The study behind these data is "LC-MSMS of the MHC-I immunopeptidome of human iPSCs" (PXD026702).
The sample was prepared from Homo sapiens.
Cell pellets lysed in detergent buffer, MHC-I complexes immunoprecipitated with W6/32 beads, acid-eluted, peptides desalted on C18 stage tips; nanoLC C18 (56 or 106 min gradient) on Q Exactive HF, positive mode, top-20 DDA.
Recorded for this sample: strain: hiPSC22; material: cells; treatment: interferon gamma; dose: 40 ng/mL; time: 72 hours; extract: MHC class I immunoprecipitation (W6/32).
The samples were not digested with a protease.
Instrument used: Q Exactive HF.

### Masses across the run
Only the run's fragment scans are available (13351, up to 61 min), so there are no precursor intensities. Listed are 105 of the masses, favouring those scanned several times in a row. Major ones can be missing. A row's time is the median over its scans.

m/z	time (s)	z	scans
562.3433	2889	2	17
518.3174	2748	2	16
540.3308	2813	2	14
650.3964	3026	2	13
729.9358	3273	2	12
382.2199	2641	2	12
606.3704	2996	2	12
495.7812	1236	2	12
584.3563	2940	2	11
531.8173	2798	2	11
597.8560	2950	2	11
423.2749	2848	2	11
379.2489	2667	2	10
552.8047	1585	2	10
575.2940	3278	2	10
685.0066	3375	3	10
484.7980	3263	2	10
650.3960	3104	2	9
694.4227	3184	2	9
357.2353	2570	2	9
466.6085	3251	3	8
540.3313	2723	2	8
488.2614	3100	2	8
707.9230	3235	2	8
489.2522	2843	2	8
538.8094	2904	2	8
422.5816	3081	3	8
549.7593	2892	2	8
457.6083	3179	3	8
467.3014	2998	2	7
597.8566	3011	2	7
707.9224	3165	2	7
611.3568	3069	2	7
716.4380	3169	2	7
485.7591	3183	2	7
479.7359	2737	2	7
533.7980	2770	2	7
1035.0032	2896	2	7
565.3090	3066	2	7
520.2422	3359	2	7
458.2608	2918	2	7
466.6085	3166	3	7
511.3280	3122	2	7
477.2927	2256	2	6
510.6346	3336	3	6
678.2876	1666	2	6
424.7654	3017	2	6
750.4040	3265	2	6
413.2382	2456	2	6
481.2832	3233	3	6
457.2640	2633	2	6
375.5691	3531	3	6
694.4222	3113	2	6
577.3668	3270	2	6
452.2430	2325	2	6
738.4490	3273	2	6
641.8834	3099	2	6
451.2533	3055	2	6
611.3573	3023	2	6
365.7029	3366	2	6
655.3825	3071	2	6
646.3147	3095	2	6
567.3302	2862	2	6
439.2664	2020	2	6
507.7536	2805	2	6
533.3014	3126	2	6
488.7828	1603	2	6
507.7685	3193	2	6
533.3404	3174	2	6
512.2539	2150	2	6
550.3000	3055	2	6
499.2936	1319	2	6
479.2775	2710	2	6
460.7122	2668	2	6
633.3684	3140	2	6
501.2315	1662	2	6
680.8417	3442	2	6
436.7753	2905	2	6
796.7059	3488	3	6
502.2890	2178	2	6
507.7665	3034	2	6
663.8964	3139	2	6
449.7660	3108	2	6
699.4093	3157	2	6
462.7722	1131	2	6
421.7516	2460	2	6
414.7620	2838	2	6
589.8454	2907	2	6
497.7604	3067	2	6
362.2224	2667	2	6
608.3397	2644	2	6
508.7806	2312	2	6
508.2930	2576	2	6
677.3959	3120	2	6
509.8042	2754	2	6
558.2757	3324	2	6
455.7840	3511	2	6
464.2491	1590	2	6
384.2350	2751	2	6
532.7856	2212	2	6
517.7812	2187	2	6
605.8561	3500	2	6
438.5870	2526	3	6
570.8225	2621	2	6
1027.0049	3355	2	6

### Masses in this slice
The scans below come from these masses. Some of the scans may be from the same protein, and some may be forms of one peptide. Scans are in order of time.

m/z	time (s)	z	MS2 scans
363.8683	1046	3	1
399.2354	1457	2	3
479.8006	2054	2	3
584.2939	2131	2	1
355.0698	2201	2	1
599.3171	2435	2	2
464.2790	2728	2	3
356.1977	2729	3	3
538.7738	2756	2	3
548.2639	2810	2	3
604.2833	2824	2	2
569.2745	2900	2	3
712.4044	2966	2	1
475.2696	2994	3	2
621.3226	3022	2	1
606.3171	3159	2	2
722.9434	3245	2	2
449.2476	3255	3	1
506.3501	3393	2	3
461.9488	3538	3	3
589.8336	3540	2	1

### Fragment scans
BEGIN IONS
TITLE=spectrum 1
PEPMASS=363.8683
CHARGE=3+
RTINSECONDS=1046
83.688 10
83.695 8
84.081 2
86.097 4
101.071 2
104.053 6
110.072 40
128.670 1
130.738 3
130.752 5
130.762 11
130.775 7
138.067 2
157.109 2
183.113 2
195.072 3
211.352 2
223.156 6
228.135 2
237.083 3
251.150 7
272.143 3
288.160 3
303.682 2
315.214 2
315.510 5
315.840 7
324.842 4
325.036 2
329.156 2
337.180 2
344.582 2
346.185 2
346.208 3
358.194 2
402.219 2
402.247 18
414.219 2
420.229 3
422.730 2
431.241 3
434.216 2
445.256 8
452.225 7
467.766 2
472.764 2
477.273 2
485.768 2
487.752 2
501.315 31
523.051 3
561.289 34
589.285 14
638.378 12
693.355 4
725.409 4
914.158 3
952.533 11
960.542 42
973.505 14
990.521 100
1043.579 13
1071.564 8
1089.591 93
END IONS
Peak assignments:
86.097,L/I immonium
101.071,Q immonium
110.072,H immonium
223.156,a2
228.135,y2-18
251.150,b2
358.194,precursor-17^3+
402.247,y3
414.219,b7-17^2+
420.229,y7^2+
422.730,b7^2+
434.216,b4-18
452.225,b4
467.766,y8-18^2+
501.315,y4
561.289,a5
589.285,b5
638.378,y5
725.409,y6
952.533,y8
1089.591,precursor
Top hit: HLNSHVRQV, 99%
From: Myc-associated zinc finger protein (MAZ, P56270)

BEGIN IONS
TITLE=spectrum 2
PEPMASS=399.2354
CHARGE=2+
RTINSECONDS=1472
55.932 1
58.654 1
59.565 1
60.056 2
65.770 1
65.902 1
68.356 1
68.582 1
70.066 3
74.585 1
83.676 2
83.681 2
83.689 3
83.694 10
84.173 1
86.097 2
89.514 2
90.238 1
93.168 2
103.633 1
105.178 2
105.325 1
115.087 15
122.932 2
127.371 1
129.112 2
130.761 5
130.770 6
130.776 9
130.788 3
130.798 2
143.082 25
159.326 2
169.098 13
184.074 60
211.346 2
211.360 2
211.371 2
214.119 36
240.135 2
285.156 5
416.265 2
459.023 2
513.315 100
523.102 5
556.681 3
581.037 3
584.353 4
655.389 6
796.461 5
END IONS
Peak assignments:
70.066,P immonium
115.087,a2
143.082,b2
169.098,int. AP
214.119,b3
240.135,int. AAP
285.156,b4
416.265,y4
513.315,y5
584.353,y6
655.389,y7
Top hit: AAAAPRAVA, 95%
From: Polyadenylate-binding protein 4 (PABPC4, Q13310)

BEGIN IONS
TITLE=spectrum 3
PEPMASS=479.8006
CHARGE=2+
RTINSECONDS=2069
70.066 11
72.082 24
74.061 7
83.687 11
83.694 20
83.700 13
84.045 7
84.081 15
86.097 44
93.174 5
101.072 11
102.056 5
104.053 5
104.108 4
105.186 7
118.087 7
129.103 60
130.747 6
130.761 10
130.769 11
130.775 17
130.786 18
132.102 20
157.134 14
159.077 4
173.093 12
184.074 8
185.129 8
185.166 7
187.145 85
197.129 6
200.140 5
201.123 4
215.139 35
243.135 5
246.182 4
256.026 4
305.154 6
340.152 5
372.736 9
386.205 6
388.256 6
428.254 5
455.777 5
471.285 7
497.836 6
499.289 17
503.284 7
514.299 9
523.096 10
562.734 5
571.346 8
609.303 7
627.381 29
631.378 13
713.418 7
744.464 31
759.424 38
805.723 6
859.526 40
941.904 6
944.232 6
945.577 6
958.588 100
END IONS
Peak assignments:
72.082,V immonium
74.061,a1
84.081,K-17 immonium
86.097,L/I immonium
118.087,y1
187.145,a2
197.129,b2-18
215.139,b2
246.182,y2
372.736,y7^2+
386.205,int. KDAA
388.256,y4
428.254,int. LKDA
471.285,precursor-17^2+
503.284,y5
571.346,b5
631.378,y6
713.418,b7
744.464,y7
Top hit: TLLKDAAKV, 99%
From: Ubiquitin carboxyl-terminal hydrolase isozyme L1 (UCHL1, P09936)

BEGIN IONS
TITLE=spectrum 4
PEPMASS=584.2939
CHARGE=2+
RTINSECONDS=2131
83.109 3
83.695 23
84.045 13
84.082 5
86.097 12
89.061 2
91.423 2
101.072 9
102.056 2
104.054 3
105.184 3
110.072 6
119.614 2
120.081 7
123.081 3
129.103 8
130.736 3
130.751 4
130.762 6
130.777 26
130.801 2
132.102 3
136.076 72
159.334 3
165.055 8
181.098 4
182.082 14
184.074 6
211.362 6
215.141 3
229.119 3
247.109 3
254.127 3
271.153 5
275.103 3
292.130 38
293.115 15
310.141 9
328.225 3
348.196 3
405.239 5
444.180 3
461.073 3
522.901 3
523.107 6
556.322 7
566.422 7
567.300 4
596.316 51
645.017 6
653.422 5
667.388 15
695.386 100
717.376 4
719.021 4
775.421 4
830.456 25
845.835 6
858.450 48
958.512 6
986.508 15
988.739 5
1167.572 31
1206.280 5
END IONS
Peak assignments:
84.045,E-18 immonium
101.072,Q immonium
102.056,E immonium
136.076,Y immonium
182.082,y1
229.119,int. VE
254.127,b2-17
271.153,b2
292.130,y2-18
293.115,y2-17
310.141,y2
348.196,b6^2+
596.316,b5
667.388,a6
695.386,b6
830.456,a7
858.450,b7
958.512,a8
986.508,b8
Top hit: NRPVEVYQY, 90%
From: OTU domain-containing protein 5 (OTUD5, Q96G74)

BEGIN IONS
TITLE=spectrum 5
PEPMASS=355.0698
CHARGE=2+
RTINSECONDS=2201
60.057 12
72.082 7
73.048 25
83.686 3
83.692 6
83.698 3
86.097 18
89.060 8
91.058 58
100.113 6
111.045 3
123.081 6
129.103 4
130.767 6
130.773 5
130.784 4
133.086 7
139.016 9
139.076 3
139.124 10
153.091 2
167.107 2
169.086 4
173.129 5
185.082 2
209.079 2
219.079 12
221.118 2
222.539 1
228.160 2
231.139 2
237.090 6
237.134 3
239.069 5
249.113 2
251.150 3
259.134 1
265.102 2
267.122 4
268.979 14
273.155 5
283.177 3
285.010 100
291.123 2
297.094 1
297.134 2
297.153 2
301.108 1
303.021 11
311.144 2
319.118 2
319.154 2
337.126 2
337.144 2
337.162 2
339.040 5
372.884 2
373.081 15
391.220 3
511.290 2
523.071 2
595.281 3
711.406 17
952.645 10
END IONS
Peak assignments: no ion series assigned
Top hit: unidentified

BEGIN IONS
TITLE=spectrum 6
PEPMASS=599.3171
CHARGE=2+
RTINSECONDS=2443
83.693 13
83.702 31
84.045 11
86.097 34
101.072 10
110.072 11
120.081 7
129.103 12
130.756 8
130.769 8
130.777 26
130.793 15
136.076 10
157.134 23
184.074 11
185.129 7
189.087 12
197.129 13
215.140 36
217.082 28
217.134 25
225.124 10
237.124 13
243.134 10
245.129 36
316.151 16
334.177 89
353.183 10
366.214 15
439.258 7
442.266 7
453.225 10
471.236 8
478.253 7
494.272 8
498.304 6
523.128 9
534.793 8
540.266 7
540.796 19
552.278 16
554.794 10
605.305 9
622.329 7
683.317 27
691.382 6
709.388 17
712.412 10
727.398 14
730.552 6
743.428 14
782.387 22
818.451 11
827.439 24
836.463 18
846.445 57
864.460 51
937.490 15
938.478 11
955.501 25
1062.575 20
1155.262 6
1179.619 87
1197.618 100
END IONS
Peak assignments:
84.045,E-18 immonium
86.097,L/I immonium
101.072,Q immonium
110.072,H immonium
120.081,F immonium
215.140,a2
225.124,b2-18
237.124,y2
243.134,b2
334.177,y3
353.183,b3-18
453.225,y4-18
471.236,y4
478.253,y8^2+
494.272,int. DKIH
534.793,y9^2+
554.794,b9^2+
709.388,b6-18
712.412,y6
727.398,b6
827.439,y7
836.463,a7
846.445,b7-18
864.460,b7
937.490,y8-18
938.478,y8-17
955.501,y8
Top hit: ELQDKIHPFA, 99%
From: Beta-casein (CSN2, P02666, Bos taurus), a common contaminant

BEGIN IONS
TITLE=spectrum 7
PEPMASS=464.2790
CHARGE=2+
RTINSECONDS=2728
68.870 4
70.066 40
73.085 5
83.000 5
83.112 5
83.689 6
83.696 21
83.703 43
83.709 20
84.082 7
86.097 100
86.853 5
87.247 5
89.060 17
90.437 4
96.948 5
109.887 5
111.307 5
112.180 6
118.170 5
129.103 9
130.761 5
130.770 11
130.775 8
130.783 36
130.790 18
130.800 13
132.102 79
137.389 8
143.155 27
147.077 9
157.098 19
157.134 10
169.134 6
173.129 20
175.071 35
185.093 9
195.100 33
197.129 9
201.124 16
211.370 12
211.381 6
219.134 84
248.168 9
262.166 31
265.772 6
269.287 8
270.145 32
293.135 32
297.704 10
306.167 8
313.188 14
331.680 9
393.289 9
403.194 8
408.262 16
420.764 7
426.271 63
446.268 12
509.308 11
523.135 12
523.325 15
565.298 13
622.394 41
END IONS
Peak assignments:
70.066,P immonium
84.082,K-17 immonium
86.097,L/I immonium
132.102,y1
147.077,int. SS-28
157.098,a2
169.134,int. PV-28
175.071,int. SS
185.093,b2
197.129,int. PV
201.124,y2-18
219.134,y2
262.166,b5^2+
306.167,y3
313.188,b3
408.262,b4-18
420.764,y8^2+
426.271,b4
523.325,b5
622.394,b6
Top hit: SPKLPVSSL, 99%
From: AT-rich interactive domain-containing protein 3A (ARID3A, Q99856)

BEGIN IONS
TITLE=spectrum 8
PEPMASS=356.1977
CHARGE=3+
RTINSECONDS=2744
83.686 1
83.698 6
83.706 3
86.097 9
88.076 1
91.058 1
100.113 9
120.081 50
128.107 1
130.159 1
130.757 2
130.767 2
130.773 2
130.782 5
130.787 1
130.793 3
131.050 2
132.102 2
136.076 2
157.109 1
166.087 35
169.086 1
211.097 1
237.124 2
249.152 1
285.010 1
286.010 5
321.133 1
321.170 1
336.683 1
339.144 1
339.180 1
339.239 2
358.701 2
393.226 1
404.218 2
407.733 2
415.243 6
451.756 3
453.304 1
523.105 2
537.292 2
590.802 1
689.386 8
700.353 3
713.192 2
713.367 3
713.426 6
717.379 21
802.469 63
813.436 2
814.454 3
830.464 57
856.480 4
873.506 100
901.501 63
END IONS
Peak assignments:
86.097,L/I immonium
120.081,F immonium
136.076,Y immonium
166.087,y1
237.124,y2
249.152,b4^2+
537.292,b5-17
689.386,a6
700.353,b6-17
717.379,b6
802.469,a7
830.464,b7
873.506,a8
901.501,b8
Top hit: RPSRGYLAF, 99%
From: Protein Cripto (CRIPTO, P13385)

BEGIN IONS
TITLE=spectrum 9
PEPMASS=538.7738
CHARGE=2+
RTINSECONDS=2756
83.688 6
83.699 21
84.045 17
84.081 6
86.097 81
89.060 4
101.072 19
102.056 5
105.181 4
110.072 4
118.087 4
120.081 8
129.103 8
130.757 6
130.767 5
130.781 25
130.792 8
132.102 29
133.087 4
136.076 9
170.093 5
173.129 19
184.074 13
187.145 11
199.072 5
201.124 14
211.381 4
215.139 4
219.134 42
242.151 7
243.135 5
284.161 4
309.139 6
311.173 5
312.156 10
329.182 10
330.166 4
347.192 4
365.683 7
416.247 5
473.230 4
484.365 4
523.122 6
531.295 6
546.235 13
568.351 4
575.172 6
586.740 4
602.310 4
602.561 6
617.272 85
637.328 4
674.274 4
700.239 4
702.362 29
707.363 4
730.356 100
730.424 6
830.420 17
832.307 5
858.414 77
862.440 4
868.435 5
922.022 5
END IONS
Peak assignments:
84.045,E-18 immonium
86.097,L/I immonium
101.072,Q immonium
102.056,E immonium
132.102,y1
201.124,y2-18
219.134,y2
242.151,int. LQ
309.139,b5^2+
329.182,y3-18
330.166,y3-17
347.192,y3
365.683,b6^2+
473.230,b8^2+
546.235,b4
617.272,b5
702.362,a6
730.356,b6
830.420,a7
858.414,b7
Top hit: REMEALQSL, 99%
From: Lysine-specific demethylase 5B (KDM5B, Q9UGL1)

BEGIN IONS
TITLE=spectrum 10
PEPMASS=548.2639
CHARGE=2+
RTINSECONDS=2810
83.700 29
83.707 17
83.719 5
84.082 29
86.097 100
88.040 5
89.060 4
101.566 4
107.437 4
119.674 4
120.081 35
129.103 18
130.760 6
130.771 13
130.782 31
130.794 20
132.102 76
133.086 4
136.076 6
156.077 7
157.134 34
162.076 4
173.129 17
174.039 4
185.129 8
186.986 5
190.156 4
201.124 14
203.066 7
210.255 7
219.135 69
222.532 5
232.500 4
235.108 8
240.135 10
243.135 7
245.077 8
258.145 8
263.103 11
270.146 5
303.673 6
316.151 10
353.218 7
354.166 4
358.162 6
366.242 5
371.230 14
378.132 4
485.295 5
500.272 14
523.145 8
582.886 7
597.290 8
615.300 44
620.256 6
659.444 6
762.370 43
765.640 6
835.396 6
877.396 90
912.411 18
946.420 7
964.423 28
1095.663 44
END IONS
Peak assignments:
84.082,K-17 immonium
86.097,L/I immonium
88.040,D immonium
120.081,F immonium
132.102,y1
201.124,y2-18
203.066,int. DS
219.135,y2
235.108,int. DF-28
240.135,b2-18
243.135,int. EI
245.077,int. ED
258.145,b2
263.103,int. DF
316.151,y3-18
353.218,b3-18
358.162,int. IED
371.230,b3
378.132,int. DFD
500.272,b4
597.290,b5-18
615.300,b5
762.370,b6
877.396,b7
946.420,b8-18
964.423,b8
Top hit: KEIEDFDSL, 99%
From: Ran GTPase-activating protein 1 (RANGAP1, P46060)

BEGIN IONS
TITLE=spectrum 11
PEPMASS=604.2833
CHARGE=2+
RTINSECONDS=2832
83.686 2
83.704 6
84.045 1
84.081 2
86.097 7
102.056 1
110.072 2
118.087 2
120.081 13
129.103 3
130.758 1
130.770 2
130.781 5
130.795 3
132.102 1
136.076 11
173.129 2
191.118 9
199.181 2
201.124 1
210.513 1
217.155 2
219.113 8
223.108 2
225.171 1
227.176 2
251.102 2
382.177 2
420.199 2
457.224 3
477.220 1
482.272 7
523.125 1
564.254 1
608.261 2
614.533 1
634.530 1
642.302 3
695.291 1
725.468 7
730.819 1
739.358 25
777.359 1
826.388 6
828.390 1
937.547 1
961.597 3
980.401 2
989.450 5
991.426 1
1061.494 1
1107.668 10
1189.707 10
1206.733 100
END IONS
Peak assignments:
86.097,L/I immonium
110.072,H immonium
120.081,F immonium
132.102,y1
136.076,Y immonium
191.118,a2
219.113,b2
382.177,b3
420.199,int. PGGAH
457.224,y4
477.220,int. PGGAHG
642.302,y7
739.358,y8
826.388,y9
989.450,y10
Top hit: FAYSPGGAHGML, 99%
From: AT-rich interactive domain-containing protein 3A (ARID3A, Q99856)

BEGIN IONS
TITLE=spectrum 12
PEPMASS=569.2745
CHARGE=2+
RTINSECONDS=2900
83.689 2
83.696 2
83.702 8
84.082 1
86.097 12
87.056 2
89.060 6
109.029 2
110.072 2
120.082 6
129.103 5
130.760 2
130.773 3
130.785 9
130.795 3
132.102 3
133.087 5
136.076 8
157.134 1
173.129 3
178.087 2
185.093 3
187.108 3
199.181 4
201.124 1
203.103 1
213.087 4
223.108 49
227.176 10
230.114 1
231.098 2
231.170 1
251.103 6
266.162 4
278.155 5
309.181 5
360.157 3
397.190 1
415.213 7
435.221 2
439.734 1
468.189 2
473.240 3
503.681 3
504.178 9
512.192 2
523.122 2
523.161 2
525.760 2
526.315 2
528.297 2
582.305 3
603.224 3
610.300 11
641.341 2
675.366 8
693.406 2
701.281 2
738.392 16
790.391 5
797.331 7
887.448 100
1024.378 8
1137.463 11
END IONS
Peak assignments:
84.082,K-17 immonium
86.097,L/I immonium
110.072,H immonium
120.082,F immonium
136.076,Y immonium
185.093,int. PD-28
213.087,int. PD
223.108,a2
251.103,b2
266.162,int. HK
278.155,y2
360.157,int. PDF
415.213,y3
435.221,y7-18^2+
473.240,int. PDFL
525.760,y8^2+
526.315,int. FLHK
528.297,y4
610.300,int. PDFLH
675.366,y5
738.392,int. PDFLHK
790.391,y6
887.448,y7
Top hit: SYPDFLHKM, 99%
From: Zinc finger protein 644 (ZNF644, Q9H582)

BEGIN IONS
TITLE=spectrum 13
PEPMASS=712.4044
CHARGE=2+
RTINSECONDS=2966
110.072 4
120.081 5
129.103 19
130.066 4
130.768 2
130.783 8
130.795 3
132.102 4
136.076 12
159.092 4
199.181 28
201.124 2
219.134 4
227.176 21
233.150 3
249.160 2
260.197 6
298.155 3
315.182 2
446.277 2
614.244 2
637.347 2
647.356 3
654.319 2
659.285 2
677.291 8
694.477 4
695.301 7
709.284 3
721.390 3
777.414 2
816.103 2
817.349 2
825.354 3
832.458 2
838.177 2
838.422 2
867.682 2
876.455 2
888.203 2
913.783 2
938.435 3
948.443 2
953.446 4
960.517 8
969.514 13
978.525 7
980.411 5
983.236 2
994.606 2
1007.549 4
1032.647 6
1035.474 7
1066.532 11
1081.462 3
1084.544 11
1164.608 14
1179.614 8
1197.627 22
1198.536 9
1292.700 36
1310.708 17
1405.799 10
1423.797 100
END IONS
Peak assignments:
110.072,H immonium
132.102,y1
159.092,W immonium
199.181,a2
227.176,b2
260.197,y2
315.182,int. WK
446.277,y3
721.390,b6
832.458,y6
960.517,b8-18
969.514,y7
978.525,b8
1066.532,y8-18
1084.544,y8
1164.608,b9
1179.614,y9-18
1197.627,y9
1292.700,b10
1310.708,y10
1423.797,precursor
Top hit: ILLDHEKEWKL, 99%
From: Arginine--tRNA ligase, cytoplasmic (RARS1, P54136)

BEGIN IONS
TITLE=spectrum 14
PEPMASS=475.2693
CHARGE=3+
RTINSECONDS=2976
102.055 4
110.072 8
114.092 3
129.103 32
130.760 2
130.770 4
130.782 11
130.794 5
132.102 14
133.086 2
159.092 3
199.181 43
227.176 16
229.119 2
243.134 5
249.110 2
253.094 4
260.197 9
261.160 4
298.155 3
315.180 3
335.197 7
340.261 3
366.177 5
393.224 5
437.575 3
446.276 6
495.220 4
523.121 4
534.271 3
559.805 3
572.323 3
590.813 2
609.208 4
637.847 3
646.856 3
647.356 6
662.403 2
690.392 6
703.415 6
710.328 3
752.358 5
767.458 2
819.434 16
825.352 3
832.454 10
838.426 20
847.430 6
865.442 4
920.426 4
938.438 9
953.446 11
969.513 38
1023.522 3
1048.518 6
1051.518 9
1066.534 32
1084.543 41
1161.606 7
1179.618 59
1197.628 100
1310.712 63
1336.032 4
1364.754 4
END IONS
The same neutral mass as scan 13, at another charge and at about the same time. Shared peaks include that scan's y1, y2, y3, y6, y7, y8, y9 and y10.
Peak assignments:
102.055,E immonium
110.072,H immonium
114.092,y1-18
132.102,y1
159.092,W immonium
199.181,a2
227.176,b2
229.119,int. LD
253.094,int. DH
260.197,y2
315.180,int. WK
340.261,b3
366.177,int. LDH
437.575,y10^3+
446.276,y3
495.220,int. LDHE
572.323,int. KEWK
637.847,b10-18^2+
646.856,b10^2+
703.415,y5
832.454,y6
969.513,y7
1066.534,y8-18
1084.543,y8
1179.618,y9-18
1197.628,y9
1310.712,y10
Top hit: ILLDHEKEWKL, 99%
From: Arginine--tRNA ligase, cytoplasmic (RARS1, P54136)

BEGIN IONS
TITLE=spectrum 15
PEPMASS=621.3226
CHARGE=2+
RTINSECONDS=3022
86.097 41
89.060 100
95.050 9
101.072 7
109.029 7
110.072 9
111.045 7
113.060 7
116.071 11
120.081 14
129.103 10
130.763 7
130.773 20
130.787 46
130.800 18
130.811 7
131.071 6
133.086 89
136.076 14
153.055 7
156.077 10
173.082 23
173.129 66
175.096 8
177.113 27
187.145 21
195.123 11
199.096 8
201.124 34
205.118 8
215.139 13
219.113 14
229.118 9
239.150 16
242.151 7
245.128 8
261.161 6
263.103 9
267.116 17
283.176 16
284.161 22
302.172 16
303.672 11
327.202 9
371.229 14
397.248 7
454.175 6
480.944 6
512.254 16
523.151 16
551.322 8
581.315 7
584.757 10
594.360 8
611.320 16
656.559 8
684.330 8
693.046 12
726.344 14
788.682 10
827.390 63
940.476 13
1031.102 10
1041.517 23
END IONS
Peak assignments:
86.097,L/I immonium
110.072,H immonium
156.077,y1
173.129,a2
201.124,b2
284.161,b3-18
302.172,b3
397.248,b4-18
512.254,y4
611.320,y5
726.344,y6
827.390,y7
940.476,y8
1041.517,y9
Top hit: SLTLTDVENLH, 99%
From: Beta-casein (CSN2, P02666, Bos taurus), a common contaminant

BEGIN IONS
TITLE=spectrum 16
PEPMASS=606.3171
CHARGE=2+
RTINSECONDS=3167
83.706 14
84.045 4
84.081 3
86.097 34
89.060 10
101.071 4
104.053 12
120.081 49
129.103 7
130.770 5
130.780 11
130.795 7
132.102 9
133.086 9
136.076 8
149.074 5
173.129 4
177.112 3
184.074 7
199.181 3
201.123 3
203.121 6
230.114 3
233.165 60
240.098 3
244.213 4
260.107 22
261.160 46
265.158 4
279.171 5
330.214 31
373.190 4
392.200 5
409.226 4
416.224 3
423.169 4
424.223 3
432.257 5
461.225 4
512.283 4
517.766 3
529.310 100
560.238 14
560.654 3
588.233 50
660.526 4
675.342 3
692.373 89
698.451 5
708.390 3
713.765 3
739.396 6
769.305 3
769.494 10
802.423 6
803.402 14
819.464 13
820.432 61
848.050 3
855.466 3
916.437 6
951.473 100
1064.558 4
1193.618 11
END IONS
Peak assignments:
84.045,Q-17 immonium
86.097,L/I immonium
101.071,Q immonium
104.053,M immonium
120.081,F immonium
132.102,y1
136.076,Y immonium
201.123,y2-18
233.165,a2
260.107,int. MQ
261.160,b2
265.158,y5^2+
373.190,int. LMQ
392.200,b3
423.169,int. MQY
432.257,y4
512.283,y5-17
529.310,y5
675.342,y6-17
692.373,y6
802.423,y7-18
803.402,y7-17
820.432,y7
951.473,y8
1064.558,y9
Top hit: FLMQYPGRSL, 99%
From: ATP-dependent RNA helicase DDX24 (DDX24, Q9GZR7)

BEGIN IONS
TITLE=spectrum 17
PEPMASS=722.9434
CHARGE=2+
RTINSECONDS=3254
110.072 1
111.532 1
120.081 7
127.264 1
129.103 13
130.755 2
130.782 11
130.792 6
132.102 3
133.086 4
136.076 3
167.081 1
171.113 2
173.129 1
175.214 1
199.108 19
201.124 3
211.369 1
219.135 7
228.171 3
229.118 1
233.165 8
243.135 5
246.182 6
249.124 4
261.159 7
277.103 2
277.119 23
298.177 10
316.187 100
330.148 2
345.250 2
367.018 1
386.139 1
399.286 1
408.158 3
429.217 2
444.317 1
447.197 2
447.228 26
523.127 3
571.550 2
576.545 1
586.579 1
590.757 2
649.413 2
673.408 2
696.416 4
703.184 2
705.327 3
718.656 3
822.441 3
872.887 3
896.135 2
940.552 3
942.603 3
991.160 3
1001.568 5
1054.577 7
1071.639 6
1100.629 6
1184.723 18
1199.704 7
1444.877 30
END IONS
Peak assignments:
120.081,F immonium
228.171,y2-18
233.165,a2
246.182,y2
261.159,b2
345.250,y3
444.317,y4
649.413,y11^2+
942.603,y8
1001.568,b8
1071.639,y9
1100.629,b9
1184.723,y10
1199.704,b10
1444.877,precursor
Top hit: FLIEEQKIVVKV, 99%
From: Large ribosomal subunit protein eL34 (RPL34, P49207)

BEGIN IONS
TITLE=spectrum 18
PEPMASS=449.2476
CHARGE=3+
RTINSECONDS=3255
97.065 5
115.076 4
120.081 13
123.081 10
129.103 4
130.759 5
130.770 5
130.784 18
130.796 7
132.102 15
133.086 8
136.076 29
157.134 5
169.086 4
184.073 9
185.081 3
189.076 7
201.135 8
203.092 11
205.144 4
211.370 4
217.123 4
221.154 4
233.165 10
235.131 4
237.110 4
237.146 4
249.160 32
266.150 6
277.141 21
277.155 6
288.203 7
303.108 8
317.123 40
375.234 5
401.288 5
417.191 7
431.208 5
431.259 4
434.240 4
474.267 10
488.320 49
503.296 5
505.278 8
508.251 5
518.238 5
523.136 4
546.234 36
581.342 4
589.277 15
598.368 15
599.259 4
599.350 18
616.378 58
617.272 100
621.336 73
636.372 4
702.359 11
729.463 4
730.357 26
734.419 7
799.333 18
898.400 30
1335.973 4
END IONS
Compared with scan 9, this peptide measures about 269.19 Da heavier. The peaks in common include scan 9's b4, b5, b6 and y1. Moved by the same mass: scan 9's y2 to 488.320 (y4 here), y3 to 616.378 (y5 here).
Peak assignments:
132.102,y1
288.203,y2
401.288,y3
417.191,b3
488.320,y4
518.238,a4
546.234,b4
589.277,a5
598.368,y5-18
599.259,b5-18
599.350,y5-17
616.378,y5
617.272,b5
702.359,a6
729.463,y6
730.357,b6
Top hit: REMEALQSLRL, 99%
From: Lysine-specific demethylase 5B (KDM5B, Q9UGL1)

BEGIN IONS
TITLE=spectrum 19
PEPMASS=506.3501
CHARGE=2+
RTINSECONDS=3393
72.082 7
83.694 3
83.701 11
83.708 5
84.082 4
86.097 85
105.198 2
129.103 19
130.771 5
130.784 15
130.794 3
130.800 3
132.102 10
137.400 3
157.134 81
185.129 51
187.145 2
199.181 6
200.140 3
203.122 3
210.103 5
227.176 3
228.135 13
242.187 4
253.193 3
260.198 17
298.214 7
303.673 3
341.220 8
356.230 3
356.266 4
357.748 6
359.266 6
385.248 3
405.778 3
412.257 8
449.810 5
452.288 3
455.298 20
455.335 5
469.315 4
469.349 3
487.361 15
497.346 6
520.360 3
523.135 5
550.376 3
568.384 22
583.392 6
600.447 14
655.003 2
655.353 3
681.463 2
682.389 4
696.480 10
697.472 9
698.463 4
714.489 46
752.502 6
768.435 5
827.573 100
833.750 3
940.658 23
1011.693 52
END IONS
Peak assignments:
72.082,V immonium
84.082,K-17 immonium
86.097,L/I immonium
132.102,y1
157.134,a2
185.129,b2
199.181,int. LL-28
200.140,int. LN-28
227.176,int. LL
228.135,int. LN
242.187,y2-18
260.198,y2
298.214,b3
341.220,int. LLN
356.230,int. NIK
356.266,int. KVK
357.748,y6^2+
359.266,y3
405.778,y7-17^2+
412.257,b4
455.298,int. NIKV
469.315,int. LNIK
469.349,y4-18
487.361,y4
497.346,precursor-18^2+
600.447,y5
714.489,y6
752.502,b7
827.573,y7
940.658,y8
1011.693,precursor
Top hit: ALLNIKVKL, 99%
From: Keratin, type I cytoskeletal 18 (KRT18, P05783) (or a close relative)

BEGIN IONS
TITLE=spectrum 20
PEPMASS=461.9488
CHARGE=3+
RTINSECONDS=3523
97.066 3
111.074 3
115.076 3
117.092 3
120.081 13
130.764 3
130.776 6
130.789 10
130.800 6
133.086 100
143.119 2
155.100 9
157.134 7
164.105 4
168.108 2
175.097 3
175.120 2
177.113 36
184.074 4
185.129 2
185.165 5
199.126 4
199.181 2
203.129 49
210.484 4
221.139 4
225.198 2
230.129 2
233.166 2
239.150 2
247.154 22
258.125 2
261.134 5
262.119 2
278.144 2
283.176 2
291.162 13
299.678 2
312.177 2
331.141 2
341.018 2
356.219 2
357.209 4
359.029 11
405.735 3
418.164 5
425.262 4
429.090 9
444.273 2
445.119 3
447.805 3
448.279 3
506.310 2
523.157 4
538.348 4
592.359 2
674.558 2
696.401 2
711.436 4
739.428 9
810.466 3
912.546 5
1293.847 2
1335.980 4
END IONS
Peak assignments: no ion series assigned
Top hit: unknown

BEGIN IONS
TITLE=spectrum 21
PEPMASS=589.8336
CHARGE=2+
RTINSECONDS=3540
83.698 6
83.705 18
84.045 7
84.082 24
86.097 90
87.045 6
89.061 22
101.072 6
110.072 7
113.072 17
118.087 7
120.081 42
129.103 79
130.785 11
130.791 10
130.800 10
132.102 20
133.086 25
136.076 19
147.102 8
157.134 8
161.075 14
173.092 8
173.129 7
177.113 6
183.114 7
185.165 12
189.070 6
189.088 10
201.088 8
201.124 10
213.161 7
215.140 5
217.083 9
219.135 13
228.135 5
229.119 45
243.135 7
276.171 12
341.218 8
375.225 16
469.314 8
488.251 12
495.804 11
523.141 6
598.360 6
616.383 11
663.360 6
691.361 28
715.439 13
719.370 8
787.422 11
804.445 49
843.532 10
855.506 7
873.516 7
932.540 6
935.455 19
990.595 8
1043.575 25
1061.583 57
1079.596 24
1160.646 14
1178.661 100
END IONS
Peak assignments:
84.045,E-18 immonium
84.082,K-17 immonium
86.097,L/I immonium
118.087,y1
120.081,F immonium
161.075,a2
189.070,b2
229.119,y2-18
341.218,int. NLL
375.225,y3
469.314,int. KNLL
495.804,y8^2+
691.361,b6
715.439,y6
787.422,b7-17
804.445,b7
843.532,y7
932.540,b8
990.595,y8
1043.575,b9-18
1061.583,b9
1178.661,precursor
Top hit: GMFKNLLKEV, 99%
From: DNA-directed RNA polymerase II subunit RPB2 (POLR2B, P30876)

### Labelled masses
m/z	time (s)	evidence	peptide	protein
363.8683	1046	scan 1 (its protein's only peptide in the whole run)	HLNSHVRQV	MAZ (rests on one peptide)
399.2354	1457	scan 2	AAAAPRAVA	PABPC4
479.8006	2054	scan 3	TLLKDAAKV	UCHL1
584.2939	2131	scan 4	NRPVEVYQY	OTUD5
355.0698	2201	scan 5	unknown	-
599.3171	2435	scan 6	ELQDKIHPFA	CSN2 of Bos taurus, a contaminant
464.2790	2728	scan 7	SPKLPVSSL	ARID3A
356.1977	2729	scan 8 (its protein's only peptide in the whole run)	RPSRGYLAF	CRIPTO (rests on one peptide)
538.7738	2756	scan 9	REMEALQSL	KDM5B
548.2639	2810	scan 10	KEIEDFDSL	RANGAP1
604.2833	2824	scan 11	FAYSPGGAHGML	ARID3A
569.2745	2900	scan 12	SYPDFLHKM	ZNF644
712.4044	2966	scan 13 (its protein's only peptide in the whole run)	ILLDHEKEWKL	RARS1 (rests on one peptide)
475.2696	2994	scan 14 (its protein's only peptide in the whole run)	ILLDHEKEWKL	RARS1 (rests on one peptide)
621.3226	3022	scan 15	SLTLTDVENLH	CSN2 of Bos taurus, a contaminant
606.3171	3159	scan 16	FLMQYPGRSL	DDX24
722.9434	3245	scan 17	FLIEEQKIVVKV	RPL34
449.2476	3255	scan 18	REMEALQSLRL	KDM5B
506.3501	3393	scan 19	ALLNIKVKL	KRT18 (or a close relative)
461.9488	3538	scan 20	likely a PEG-type polymer or detergent, one of a series with steps of C2H4O	-
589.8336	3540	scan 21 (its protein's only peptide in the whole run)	GMFKNLLKEV	POLR2B (rests on one peptide)

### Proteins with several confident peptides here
- Scans 6 and 15: 2 peptides of Beta-casein (CSN2, P02666, Bos taurus), a common contaminant. These scans cover residues 59-68 and 139-149 of its 224 residues.
- Scans 7 and 11: 2 peptides of AT-rich interactive domain-containing protein 3A (ARID3A, Q99856). These scans cover residues 359-370 and 372-380 of its 593 residues.
- Scans 9 and 18: 2 peptides of Lysine-specific demethylase 5B (KDM5B, Q9UGL1). These scans cover residues 1151-1161 of its 1544 residues.